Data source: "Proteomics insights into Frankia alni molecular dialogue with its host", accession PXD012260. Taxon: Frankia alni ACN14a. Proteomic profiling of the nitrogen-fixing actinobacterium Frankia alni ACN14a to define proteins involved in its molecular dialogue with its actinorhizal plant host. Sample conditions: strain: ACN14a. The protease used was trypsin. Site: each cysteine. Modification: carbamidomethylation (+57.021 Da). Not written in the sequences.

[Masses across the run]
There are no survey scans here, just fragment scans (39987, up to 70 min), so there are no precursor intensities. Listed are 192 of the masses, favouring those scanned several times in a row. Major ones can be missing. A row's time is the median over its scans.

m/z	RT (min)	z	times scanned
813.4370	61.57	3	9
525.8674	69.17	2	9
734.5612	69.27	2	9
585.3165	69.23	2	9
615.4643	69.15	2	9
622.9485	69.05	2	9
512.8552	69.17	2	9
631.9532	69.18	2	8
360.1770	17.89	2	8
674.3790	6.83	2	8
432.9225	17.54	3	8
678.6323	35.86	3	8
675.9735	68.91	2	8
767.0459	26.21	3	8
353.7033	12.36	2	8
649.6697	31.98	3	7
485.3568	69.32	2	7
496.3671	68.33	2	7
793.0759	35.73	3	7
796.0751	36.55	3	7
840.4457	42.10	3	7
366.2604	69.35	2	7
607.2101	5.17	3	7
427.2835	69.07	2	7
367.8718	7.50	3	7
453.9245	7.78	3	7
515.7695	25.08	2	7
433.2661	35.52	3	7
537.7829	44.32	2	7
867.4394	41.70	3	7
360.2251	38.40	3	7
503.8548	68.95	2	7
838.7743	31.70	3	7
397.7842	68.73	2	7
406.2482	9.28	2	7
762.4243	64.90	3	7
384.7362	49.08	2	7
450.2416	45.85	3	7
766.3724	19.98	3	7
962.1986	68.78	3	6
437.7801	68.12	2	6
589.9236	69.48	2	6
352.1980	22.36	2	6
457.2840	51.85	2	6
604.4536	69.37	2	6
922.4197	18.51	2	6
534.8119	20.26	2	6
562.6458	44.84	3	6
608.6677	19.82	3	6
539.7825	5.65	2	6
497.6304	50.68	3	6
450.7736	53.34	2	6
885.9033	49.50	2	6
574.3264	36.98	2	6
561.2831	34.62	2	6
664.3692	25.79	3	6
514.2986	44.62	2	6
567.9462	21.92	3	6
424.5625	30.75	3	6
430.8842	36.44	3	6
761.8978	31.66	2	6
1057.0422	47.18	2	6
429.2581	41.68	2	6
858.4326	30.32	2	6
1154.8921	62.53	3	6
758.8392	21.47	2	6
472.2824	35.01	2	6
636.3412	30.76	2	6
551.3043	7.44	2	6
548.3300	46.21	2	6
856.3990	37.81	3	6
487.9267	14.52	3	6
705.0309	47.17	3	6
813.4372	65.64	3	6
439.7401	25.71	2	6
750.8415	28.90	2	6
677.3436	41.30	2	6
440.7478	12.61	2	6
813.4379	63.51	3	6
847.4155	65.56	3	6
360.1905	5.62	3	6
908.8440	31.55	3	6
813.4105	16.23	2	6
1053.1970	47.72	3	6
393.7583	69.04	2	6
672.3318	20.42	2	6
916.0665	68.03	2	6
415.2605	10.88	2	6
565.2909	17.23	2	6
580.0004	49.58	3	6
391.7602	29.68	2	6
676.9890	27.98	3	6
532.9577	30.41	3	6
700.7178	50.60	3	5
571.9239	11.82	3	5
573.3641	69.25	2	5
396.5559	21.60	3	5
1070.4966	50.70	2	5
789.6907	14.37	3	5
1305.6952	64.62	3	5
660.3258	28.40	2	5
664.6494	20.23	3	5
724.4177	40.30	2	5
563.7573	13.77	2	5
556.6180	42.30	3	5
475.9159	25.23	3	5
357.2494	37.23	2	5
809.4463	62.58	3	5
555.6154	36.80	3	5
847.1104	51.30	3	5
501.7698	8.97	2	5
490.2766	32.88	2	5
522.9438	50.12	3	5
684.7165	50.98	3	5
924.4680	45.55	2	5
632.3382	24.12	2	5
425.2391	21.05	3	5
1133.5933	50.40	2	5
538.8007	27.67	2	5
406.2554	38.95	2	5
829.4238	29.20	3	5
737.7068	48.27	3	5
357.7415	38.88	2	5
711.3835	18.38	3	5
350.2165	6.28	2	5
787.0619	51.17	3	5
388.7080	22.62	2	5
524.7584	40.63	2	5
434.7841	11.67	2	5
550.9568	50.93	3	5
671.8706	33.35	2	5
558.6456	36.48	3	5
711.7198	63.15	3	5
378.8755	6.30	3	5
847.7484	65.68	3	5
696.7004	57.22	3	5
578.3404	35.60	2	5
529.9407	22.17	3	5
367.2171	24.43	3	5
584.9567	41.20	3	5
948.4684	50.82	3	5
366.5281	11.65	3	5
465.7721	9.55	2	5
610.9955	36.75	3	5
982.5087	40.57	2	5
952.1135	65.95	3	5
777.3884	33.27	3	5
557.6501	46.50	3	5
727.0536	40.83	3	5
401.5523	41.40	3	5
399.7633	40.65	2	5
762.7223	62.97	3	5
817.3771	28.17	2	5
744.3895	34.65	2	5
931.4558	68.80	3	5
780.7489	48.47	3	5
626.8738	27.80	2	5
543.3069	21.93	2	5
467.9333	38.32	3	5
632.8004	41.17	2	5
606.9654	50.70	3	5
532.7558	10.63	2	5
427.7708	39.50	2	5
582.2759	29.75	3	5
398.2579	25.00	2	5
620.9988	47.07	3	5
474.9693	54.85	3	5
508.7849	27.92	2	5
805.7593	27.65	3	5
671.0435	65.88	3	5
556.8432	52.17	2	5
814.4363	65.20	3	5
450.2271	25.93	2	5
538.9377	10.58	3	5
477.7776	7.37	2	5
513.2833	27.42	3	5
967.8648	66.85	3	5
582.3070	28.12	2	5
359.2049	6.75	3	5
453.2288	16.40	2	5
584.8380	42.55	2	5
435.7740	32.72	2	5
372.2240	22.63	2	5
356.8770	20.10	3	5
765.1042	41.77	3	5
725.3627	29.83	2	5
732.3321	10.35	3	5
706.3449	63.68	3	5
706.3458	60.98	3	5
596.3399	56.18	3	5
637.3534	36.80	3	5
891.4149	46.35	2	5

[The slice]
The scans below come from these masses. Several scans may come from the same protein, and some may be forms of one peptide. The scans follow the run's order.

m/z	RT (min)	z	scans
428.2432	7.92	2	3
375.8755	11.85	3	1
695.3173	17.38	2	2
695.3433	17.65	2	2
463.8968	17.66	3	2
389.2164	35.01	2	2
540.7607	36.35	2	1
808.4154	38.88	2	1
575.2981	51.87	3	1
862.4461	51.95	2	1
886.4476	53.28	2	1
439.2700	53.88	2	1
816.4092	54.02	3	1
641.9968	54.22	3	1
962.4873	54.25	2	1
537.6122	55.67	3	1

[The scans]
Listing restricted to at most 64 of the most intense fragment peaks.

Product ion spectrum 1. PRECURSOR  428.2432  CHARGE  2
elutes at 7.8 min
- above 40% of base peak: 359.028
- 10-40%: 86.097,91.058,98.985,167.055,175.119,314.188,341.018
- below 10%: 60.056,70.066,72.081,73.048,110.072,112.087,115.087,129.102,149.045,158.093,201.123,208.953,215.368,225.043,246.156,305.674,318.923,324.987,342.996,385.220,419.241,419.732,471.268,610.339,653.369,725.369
Sequence: LDRPQAR, fair
Fragment ions: 70.066 = immonium P, 86.097 = immonium L/I, 112.087 = immonium R-NH3, 158.093 = y1-NH3+, 175.119 = y1+, 201.123 = a2+, 246.156 = y2+, 314.188 = y5++, 385.220 = b3+, 419.241 = prec-H2O++, 419.732 = prec-NH3++, 471.268 = y4+, 725.369 = y6-NH3+

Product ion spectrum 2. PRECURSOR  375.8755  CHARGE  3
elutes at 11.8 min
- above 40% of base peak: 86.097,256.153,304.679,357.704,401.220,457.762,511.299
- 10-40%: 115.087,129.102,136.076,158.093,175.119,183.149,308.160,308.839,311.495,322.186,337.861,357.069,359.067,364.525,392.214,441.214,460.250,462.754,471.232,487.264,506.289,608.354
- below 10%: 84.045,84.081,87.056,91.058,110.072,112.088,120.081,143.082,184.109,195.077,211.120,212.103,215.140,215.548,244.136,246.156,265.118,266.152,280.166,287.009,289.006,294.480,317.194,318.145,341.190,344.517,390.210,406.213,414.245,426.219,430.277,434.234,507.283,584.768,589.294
Sequence: NPISARPGGTR, firm
Fragment ions: 86.097 = immonium L/I, 87.056 = a1+, 112.088 = immonium R-NH3, 158.093 = y1-NH3+, 175.119 = y1+, 184.109 = a2+, 195.077 = b2-NH3+, 212.103 = b2+, 244.136 = y5++, 308.160 = b3-NH3+, 322.186 = y6++, 337.861 = y10+++, 357.704 = y7++, 390.210 = y4+, 392.214 = y8-H2O++, 401.220 = y8++, 457.762 = y9++, 487.264 = y5+, 506.289 = y10++

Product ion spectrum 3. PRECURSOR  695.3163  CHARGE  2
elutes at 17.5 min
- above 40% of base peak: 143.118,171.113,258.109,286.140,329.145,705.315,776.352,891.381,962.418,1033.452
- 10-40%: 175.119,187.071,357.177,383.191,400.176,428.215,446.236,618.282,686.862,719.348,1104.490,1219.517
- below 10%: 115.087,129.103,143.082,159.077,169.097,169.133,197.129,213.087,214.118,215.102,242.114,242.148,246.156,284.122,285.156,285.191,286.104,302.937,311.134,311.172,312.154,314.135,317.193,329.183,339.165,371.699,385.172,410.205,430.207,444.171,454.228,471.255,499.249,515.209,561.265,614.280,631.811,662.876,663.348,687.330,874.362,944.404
Sequence: AVDAAADASGDEAAR, firm
Fragment ions: 115.087 = int. AA-CO, 143.082 = int. AA, 143.118 = a2+, 159.077 = int. AS, 171.113 = b2+, 175.119 = y1+, 187.071 = int. DA, 214.118 = int. AAA, 215.102 = int. VD, 246.156 = y2+, 258.109 = int. DAA, 286.140 = b3+, 317.193 = y3+, 329.145 = int. DAAA, 329.183 = a4+, 339.165 = b4-H2O+, 357.177 = b4+, 410.205 = b5-H2O+, 428.215 = b5+, 446.236 = y4+, 471.255 = a6+, 499.249 = b6+, 561.265 = y5+, 614.280 = b7+, 618.282 = y6+, 705.315 = y7+, 776.352 = y8+, 874.362 = y9-NH3+, 891.381 = y9+, 944.404 = b11+, 962.418 = y10+, 1033.452 = y11+, 1104.490 = y12+, 1219.517 = y13+

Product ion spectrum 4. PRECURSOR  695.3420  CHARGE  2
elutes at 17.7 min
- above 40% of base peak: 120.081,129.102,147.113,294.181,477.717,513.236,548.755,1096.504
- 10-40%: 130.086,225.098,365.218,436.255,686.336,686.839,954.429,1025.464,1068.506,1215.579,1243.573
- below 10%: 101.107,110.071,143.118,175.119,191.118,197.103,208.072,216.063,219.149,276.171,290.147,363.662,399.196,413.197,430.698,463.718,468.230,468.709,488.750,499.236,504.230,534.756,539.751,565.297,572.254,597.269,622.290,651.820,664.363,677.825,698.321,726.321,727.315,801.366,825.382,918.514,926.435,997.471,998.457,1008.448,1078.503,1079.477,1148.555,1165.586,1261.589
Sequence: SHSREEVEAAFK, firm
Fragment ions: 101.107 = immonium K, 110.071 = immonium H, 120.081 = immonium F, 129.102 = y1-H2O+, 130.086 = y1-NH3+, 147.113 = y1+, 197.103 = a2+, 225.098 = b2+, 276.171 = y2-H2O+, 294.181 = y2+, 363.662 = b6++, 365.218 = y3+, 413.197 = b7++, 436.255 = y4+, 468.230 = b4+, 468.709 = b8-H2O++, 477.717 = b8++, 504.230 = b9-H2O++, 513.236 = b9++, 539.751 = b10-H2O++, 548.755 = b10++, 565.297 = y5+, 597.269 = b5+, 622.290 = b11++, 651.820 = y11++, 664.363 = y6+, 686.336 = prec-H2O++, 686.839 = prec-H2O++ isotope, 698.321 = a6+, 726.321 = b6+, 825.382 = b7+, 926.435 = a8+, 954.429 = b8+, 997.471 = a9+, 1025.464 = b9+, 1068.506 = a10+, 1079.477 = b10-NH3+, 1096.504 = b10+, 1148.555 = y10-NH3+, 1165.586 = y10+, 1215.579 = a11+, 1243.573 = b11+

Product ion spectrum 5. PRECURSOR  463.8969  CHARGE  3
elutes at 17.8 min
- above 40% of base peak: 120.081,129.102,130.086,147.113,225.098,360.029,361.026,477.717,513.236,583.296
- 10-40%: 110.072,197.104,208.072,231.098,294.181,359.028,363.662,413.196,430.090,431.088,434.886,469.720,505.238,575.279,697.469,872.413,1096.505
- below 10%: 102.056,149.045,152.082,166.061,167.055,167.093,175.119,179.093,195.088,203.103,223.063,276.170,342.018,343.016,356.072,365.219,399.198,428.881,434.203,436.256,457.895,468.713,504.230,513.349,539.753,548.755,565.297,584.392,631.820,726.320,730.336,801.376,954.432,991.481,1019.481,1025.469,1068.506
Same neutral mass as scan 4, at another charge and at about the same time. Recurring here: scan 4's b9++, b10+, b10++, y1+, y2+, y3+, y4+ and y5+.
Sequence: SHSREEVEAAFK, firm
Fragment ions: 102.056 = immonium E, 110.072 = immonium H, 120.081 = immonium F, 129.102 = y1-H2O+, 130.086 = y1-NH3+, 147.113 = y1+, 197.104 = a2+, 225.098 = b2+, 276.170 = y2-H2O+, 294.181 = y2+, 363.662 = b6++, 365.219 = y3+, 413.196 = b7++, 434.886 = y11+++, 436.256 = y4+, 457.895 = prec-H2O+++, 468.713 = b8-H2O++, 477.717 = b8++, 504.230 = b9-H2O++, 513.236 = b9++, 539.753 = b10-H2O++, 548.755 = b10++, 565.297 = y5+, 583.296 = y10++, 726.320 = b6+, 954.432 = b8+, 1025.469 = b9+, 1068.506 = a10+, 1096.505 = b10+

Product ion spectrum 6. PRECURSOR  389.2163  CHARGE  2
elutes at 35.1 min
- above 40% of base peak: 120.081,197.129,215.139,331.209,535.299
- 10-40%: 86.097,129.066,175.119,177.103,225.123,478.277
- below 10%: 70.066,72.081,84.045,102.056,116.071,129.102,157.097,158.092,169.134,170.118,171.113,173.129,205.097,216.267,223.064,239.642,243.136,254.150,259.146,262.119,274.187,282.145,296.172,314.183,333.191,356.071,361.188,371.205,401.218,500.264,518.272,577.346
Sequence: EIGFGVR, firm
Fragment ions: 72.081 = immonium V, 84.045 = immonium E-H2O, 86.097 = immonium L/I, 102.056 = a1+, 120.081 = immonium F, 129.102 = int. GV-CO, 157.097 = int. GV, 158.092 = y1-NH3+, 171.113 = int. IG, 175.119 = y1+, 177.103 = int. GF-CO, 205.097 = int. GF, 215.139 = a2+, 225.123 = b2-H2O+, 239.642 = y4++, 243.136 = b2+, 262.119 = int. GFG, 274.187 = y2+, 282.145 = b3-H2O+, 314.183 = y3-NH3+, 331.209 = y3+, 361.188 = int. GFGV, 478.277 = y4+, 518.272 = y5-NH3+, 535.299 = y5+

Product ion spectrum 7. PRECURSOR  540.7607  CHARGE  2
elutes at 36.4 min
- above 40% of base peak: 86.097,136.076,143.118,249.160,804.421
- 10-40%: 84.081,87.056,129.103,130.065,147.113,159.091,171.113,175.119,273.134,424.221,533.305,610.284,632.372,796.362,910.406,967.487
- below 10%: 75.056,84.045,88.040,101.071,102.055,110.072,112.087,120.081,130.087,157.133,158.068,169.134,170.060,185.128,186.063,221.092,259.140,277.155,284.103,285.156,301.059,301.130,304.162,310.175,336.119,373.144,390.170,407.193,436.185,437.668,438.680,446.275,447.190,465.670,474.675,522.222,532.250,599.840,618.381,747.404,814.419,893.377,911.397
Sequence: GINWADNYK, firm
Fragment ions: 84.081 = immonium K-NH3, 86.097 = immonium L/I, 87.056 = immonium N, 88.040 = immonium D, 129.103 = y1-H2O+, 130.087 = y1-NH3+, 136.076 = immonium Y, 143.118 = a2+, 147.113 = y1+, 159.091 = immonium W, 171.113 = b2+, 273.134 = int. NW-CO, 285.156 = b3+, 301.130 = int. NW, 310.175 = y2+, 390.170 = y6-NH3++, 407.193 = y3-NH3+, 424.221 = y3+, 447.190 = y7-NH3++, 522.222 = y4-NH3+, 532.250 = prec-NH3++, 610.284 = y5+, 796.362 = y6+, 893.377 = y7-NH3+, 910.406 = y7+
Further peaks fit a co-eluting peptide: IYGDVSGLTR (2+), giving 175.119 = y1+, 277.155 = b2+, 446.275 = y4+, 533.305 = y5+, 632.372 = y6+, 747.404 = y7+, 804.421 = y8+, 967.487 = y9+

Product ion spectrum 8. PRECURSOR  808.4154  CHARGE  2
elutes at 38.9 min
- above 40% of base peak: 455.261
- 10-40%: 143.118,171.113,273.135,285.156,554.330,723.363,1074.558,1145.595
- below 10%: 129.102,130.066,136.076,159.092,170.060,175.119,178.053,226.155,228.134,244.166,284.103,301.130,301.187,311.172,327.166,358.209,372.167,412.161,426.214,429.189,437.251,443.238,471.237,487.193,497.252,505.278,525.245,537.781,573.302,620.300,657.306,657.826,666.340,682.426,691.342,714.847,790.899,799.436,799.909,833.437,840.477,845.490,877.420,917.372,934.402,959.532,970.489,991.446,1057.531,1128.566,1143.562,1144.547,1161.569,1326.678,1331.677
Compared with scan 7, the neutral mass is about 535.31 Da heavier. Recurring here: scan 7's b2+ and b3+. Shifted by that mass: scan 7's y1+ to 682.426 (y7+ here), y2+ to 845.490 (y8+ here), y3+ to 959.532 (y9+ here), y5+ to 1145.595 (y11+ here), y6+ to 1331.677 (y12+ here).
Sequence: GINWADNYKVPGGPK, firm
Fragment ions: 129.102 = y1-H2O+, 136.076 = immonium Y, 143.118 = a2+, 159.092 = immonium W, 171.113 = b2+, 226.155 = y2-H2O+, 228.134 = int. IN, 244.166 = y2+, 273.135 = int. NW-CO, 285.156 = b3+, 301.130 = int. NW, 301.187 = y3+, 311.172 = int. VPGG, 358.209 = y4+, 372.167 = int. NWA, 443.238 = a4+, 455.261 = y5+, 471.237 = b4+, 487.193 = int. NWAD, 505.278 = int. NYKV, 525.245 = b5-NH3+, 537.781 = y10++, 554.330 = y6+, 573.302 = y11++, 657.306 = b6+, 657.826 = y12-NH3++, 666.340 = y12++, 682.426 = y7+, 714.847 = y13-NH3++, 723.363 = y13++, 799.909 = prec-NH3++, 845.490 = y8+, 917.372 = b8-NH3+, 934.402 = b8+, 959.532 = y9+, 1057.531 = y10-NH3+, 1074.558 = y10+, 1128.566 = y11-NH3+, 1143.562 = b10-H2O+, 1144.547 = b10-NH3+, 1145.595 = y11+, 1161.569 = b10+, 1331.677 = y12+

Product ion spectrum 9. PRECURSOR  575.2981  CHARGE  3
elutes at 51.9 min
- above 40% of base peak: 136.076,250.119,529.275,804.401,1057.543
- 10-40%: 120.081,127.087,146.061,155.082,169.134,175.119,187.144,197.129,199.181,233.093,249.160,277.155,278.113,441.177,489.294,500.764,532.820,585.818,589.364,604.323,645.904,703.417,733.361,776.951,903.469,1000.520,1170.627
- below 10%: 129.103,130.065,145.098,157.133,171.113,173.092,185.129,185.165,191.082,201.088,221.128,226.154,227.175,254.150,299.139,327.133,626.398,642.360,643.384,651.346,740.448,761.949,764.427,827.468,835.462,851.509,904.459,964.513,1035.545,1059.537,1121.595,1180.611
Sequence: NYYLLGPVAEDWKR, firm
Fragment ions: 127.087 = int. GP-CO, 136.076 = immonium Y, 155.082 = int. GP, 169.134 = int. PV-CO, 171.113 = int. LG, 173.092 = int. AE-CO, 175.119 = y1+, 197.129 = int. PV, 199.181 = int. LL-CO, 201.088 = int. AE, 227.175 = int. LL, 249.160 = int. YL-CO, 250.119 = a2+, 254.150 = int. GPV, 277.155 = int. YL, 278.113 = b2+, 299.139 = int. YY-CO, 327.133 = int. YY, 441.177 = b3+, 489.294 = y3+, 500.764 = y8++, 529.275 = y9++, 585.818 = y10++, 604.323 = y4+, 642.360 = y11++, 733.361 = y5+, 804.401 = y6+, 903.469 = y7+, 1000.520 = y8+, 1057.543 = y9+, 1170.627 = y10+

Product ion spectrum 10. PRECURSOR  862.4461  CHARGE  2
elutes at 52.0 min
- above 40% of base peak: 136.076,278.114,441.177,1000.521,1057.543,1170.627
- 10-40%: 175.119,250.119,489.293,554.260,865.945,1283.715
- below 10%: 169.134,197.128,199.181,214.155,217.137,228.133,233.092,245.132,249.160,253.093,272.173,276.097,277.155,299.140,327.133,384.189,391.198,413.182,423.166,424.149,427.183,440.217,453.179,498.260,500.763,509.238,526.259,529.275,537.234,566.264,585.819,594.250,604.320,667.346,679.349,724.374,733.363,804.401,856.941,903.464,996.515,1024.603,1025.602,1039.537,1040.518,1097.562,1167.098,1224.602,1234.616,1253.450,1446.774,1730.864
Same neutral mass as scan 9, at another charge and at about the same time. Shared peaks include that scan's y6+, y7+, y8+, y8++, y9+, y9++, y10+ and y10++.
Sequence: NYYLLGPVAEDWKR, firm
Fragment ions: 136.076 = immonium Y, 169.134 = int. PV-CO, 175.119 = y1+, 197.128 = int. PV, 249.160 = int. YL-CO, 250.119 = a2+, 277.155 = int. YL, 278.114 = b2+, 299.140 = int. YY-CO, 327.133 = int. YY, 413.182 = a3+, 423.166 = b3-H2O+, 424.149 = b3-NH3+, 440.217 = int. YYL, 441.177 = b3+, 489.293 = y3+, 500.763 = y8++, 529.275 = y9++, 537.234 = b4-NH3+, 554.260 = b4+, 585.819 = y10++, 604.320 = y4+, 667.346 = b5+, 733.363 = y5+, 804.401 = y6+, 903.464 = y7+, 1000.521 = y8+, 1039.537 = y9-H2O+, 1040.518 = y9-NH3+, 1057.543 = y9+, 1170.627 = y10+, 1283.715 = y11+, 1446.774 = y12+

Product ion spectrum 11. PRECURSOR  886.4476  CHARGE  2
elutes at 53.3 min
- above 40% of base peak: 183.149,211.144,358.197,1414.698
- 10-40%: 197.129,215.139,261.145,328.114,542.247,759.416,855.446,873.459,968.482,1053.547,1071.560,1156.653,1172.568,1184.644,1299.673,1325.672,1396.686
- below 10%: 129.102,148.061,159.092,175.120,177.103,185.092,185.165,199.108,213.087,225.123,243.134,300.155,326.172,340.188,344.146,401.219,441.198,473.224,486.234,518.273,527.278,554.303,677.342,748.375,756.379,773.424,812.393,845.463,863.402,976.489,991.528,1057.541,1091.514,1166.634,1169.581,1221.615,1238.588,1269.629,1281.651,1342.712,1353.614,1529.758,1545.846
Relative to scan 6, this peptide measures about 994.46 Da heavier. Recurring here: scan 6's b2+. Shifted by that mass: that scan's y1+ to 1169.581 (y10+ here), y3+ to 1325.672 (y12+ here), y5+ to 1529.758 (y14+ here).
Sequence: EIGFGVRNPTIDDPIE, firm
Fragment ions: 148.061 = y1+, 183.149 = int. PI-CO, 185.092 = int. DP-CO, 199.108 = int. PT, 211.144 = int. PI, 213.087 = int. DP, 215.139 = a2+, 225.123 = b2-H2O+, 243.134 = b2+, 261.145 = y2+, 300.155 = b3+, 326.172 = int. DPI, 328.114 = int. DDP, 340.188 = y3-H2O+, 344.146 = int. IDD, 358.197 = y3+, 441.198 = int. IDDP, 473.224 = y4+, 486.234 = b5-H2O+, 527.278 = b10-H2O++, 542.247 = int. PTIDD, 756.379 = b14++, 759.416 = b7+, 845.463 = a8+, 855.446 = b8-H2O+, 873.459 = b8+, 1053.547 = b10-H2O+, 1071.560 = b10+, 1156.653 = a11+, 1166.634 = b11-H2O+, 1169.581 = y10+, 1184.644 = b11+, 1281.651 = b12-H2O+, 1299.673 = b12+, 1325.672 = y12+, 1396.686 = b13-H2O+, 1414.698 = b13+, 1529.758 = y14+

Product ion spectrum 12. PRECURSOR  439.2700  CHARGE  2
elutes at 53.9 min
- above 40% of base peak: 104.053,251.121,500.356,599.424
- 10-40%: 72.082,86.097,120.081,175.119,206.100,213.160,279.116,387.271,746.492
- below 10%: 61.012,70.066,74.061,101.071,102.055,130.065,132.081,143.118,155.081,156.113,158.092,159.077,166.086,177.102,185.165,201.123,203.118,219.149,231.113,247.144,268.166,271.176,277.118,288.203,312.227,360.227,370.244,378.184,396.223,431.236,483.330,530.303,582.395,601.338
Sequence: unassigned

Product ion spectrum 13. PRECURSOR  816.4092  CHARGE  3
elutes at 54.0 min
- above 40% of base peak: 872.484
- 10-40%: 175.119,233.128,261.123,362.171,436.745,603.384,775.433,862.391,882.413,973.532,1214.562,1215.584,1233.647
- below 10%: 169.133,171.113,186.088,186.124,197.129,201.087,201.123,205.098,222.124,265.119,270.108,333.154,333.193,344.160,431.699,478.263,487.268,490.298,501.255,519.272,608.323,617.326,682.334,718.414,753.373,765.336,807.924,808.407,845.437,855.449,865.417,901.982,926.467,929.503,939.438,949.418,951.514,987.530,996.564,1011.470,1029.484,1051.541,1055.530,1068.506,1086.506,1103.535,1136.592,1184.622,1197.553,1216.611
Sequence: FGKWYAEFGQPYTPGDITLTR, firm
Fragment ions: 175.119 = y1+, 186.088 = int. GQ, 186.124 = y3-H2O++, 201.087 = int. AE, 205.098 = b2+, 233.128 = int. PY-CO, 261.123 = int. PY, 265.119 = int. YT, 270.108 = int. PGD, 333.154 = int. FGQ, 333.193 = b3+, 344.160 = int. PYT-H2O, 362.171 = int. PYT, 436.745 = y8++, 478.263 = y9-H2O++, 487.268 = y9++, 490.298 = y4+, 519.272 = b4+, 603.384 = y5+, 608.323 = y11-H2O++, 617.326 = y11++, 682.334 = b5+, 718.414 = y6+, 753.373 = b6+, 775.433 = y7+, 872.484 = y8+, 882.413 = b7+, 973.532 = y9+, 1011.470 = b8-H2O+, 1029.484 = b8+, 1086.506 = b9+, 1136.592 = y10+, 1214.562 = b10+, 1216.611 = y11-NH3+, 1233.647 = y11+

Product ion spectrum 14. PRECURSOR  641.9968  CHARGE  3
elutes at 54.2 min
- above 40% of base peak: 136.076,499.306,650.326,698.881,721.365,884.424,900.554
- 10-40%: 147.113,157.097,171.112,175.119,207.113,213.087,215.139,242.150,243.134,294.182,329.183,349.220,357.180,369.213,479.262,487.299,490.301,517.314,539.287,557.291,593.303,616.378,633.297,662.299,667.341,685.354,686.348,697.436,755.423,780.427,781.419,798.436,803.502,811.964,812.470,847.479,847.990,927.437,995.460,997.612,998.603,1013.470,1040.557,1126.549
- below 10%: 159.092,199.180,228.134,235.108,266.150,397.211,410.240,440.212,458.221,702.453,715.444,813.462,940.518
Sequence: VGAESIQILEYAGNGQFK, firm
Fragment ions: 136.076 = immonium Y, 147.113 = y1+, 157.097 = b2+, 207.113 = int. YA-CO, 215.139 = int. LE-CO, 228.134 = b3+, 235.108 = int. YA, 242.150 = int. IQ, 243.134 = int. LE, 294.182 = y2+, 329.183 = a4+, 357.180 = b4+, 479.262 = y4+, 539.287 = b6-H2O+, 557.291 = b6+, 593.303 = y5+, 633.297 = y6-NH3+, 650.326 = y6+, 667.341 = b7-H2O+, 685.354 = b7+, 721.365 = y7+, 780.427 = b8-H2O+, 781.419 = b8-NH3+, 798.436 = b8+, 884.424 = y8+, 995.460 = y9-H2O+, 1013.470 = y9+, 1040.557 = b10+, 1126.549 = y10+

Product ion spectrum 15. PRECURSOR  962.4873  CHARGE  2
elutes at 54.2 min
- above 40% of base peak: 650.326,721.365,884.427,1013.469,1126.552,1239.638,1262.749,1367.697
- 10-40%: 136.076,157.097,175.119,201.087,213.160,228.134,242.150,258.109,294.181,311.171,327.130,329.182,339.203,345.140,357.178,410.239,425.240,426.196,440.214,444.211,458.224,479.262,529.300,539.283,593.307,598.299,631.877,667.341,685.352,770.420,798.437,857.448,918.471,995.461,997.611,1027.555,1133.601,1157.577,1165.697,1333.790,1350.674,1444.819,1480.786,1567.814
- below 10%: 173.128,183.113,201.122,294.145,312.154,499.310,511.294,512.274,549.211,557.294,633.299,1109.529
Same neutral mass as scan 14, at another charge and at about the same time. Recurring here: that scan's y2+, y4+, y5+, y6+, y7+, y8+, y9+ and y10+.
Sequence: VGAESIQILEYAGNGQFK, good
Fragment ions: 136.076 = immonium Y, 157.097 = b2+, 173.128 = int. SI-CO, 183.113 = int. SI-H2O, 201.087 = int. AE, 201.122 = int. SI, 228.134 = b3+, 242.150 = int. IQ, 258.109 = int. GAE, 294.181 = y2+, 329.182 = a4+, 345.140 = int. GAES, 357.178 = b4+, 426.196 = b5-H2O+, 444.211 = b5+, 458.224 = int. ESIQ, 479.262 = y4+, 529.300 = a6+, 539.283 = b6-H2O+, 557.294 = b6+, 593.307 = y5+, 633.299 = y6-NH3+, 650.326 = y6+, 667.341 = b7-H2O+, 685.352 = b7+, 721.365 = y7+, 798.437 = b8+, 884.427 = y8+, 995.461 = y9-H2O+, 1013.469 = y9+, 1109.529 = y10-NH3+, 1126.552 = y10+, 1239.638 = y11+, 1350.674 = y12-NH3+, 1367.697 = y12+, 1480.786 = y13+, 1567.814 = y14+

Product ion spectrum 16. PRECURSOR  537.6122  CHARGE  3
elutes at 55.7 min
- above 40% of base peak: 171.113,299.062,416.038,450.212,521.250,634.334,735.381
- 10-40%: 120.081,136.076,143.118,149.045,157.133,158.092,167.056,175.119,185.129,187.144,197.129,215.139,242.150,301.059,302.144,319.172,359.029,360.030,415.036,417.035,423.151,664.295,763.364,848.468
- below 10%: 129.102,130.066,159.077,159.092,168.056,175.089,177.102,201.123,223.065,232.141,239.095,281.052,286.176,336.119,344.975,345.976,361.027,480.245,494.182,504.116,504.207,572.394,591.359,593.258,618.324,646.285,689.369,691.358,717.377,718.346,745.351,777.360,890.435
Sequence: VAASGYDVITLAMSGR, firm
Fragment ions: 136.076 = immonium Y, 143.118 = a2+, 157.133 = int. LA-CO, 158.092 = y1-NH3+, 159.077 = int. AS, 171.113 = b2+, 175.119 = y1+, 185.129 = int. LA, 187.144 = int. IT-CO, 197.129 = int. IT-H2O, 215.139 = int. IT, 232.141 = y2+, 242.150 = b3+, 286.176 = int. TLA, 302.144 = y3-NH3+, 319.172 = y3+, 336.119 = int. GYD, 423.151 = int. SGYD, 450.212 = y4+, 521.250 = y5+, 634.334 = y6+, 646.285 = b7-H2O+, 664.295 = b7+, 717.377 = y7-H2O+, 735.381 = y7+, 745.351 = b8-H2O+, 763.364 = b8+, 848.468 = y8+

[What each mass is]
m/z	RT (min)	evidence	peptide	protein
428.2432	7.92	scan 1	LDRPQAR (uncertain)	Enoyl-CoA hydratase/carnitine racemase (Partial match) (Q0RF42), if the peptide is right
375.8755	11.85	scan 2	NPISARPGGTR	Enoyl-CoA hydratase/carnitine racemase (Partial match) (Q0RF42)
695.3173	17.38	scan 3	AVDAAADASGDEAAR	Enoyl-CoA hydratase/carnitine racemase (Partial match) (Q0RF42)
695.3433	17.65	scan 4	SHSREEVEAAFK	SnoaL-like domain-containing protein (Q0RKD6)
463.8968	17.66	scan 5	SHSREEVEAAFK	SnoaL-like domain-containing protein (Q0RKD6)
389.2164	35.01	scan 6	EIGFGVR	SnoaL-like domain-containing protein (Q0RKD6)
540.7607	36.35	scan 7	GINWADNYK	SnoaL-like domain-containing protein (Q0RKD6)
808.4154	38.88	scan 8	GINWADNYKVPGGPK	SnoaL-like domain-containing protein (Q0RKD6)
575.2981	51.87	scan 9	NYYLLGPVAEDWKR	SnoaL-like domain-containing protein (Q0RKD6)
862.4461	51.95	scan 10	NYYLLGPVAEDWKR	SnoaL-like domain-containing protein (Q0RKD6)
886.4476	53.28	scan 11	EIGFGVRNPTIDDPIE	SnoaL-like domain-containing protein (Q0RKD6)
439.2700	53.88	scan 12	no label	-
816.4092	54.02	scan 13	FGKWYAEFGQPYTPGDITLTR	SnoaL-like domain-containing protein (Q0RKD6)
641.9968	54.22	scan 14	VGAESIQILEYAGNGQFK	SnoaL-like domain-containing protein (Q0RKD6)
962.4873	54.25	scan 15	VGAESIQILEYAGNGQFK	SnoaL-like domain-containing protein (Q0RKD6)
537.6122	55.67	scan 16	VAASGYDVITLAMSGR	Enoyl-CoA hydratase/carnitine racemase (Partial match) (Q0RF42)

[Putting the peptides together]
- Scans 2, 3 and 16: 3 peptides of Enoyl-CoA hydratase/carnitine racemase (Partial match) (FRAAL5276, Q0RF42). These scans cover residues 62-72 and 248-278 of its 321 residues. Scan 1 may belong here too.
- Scans 4, 5, 6, 7, 8, 9, 10, 11, 13, 14 and 15: 8 peptides of SnoaL-like domain-containing protein (FRAAL3378, Q0RKD6). These scans cover residues 2-27, 85-117, 131-151 and 187-202 of its 202 residues.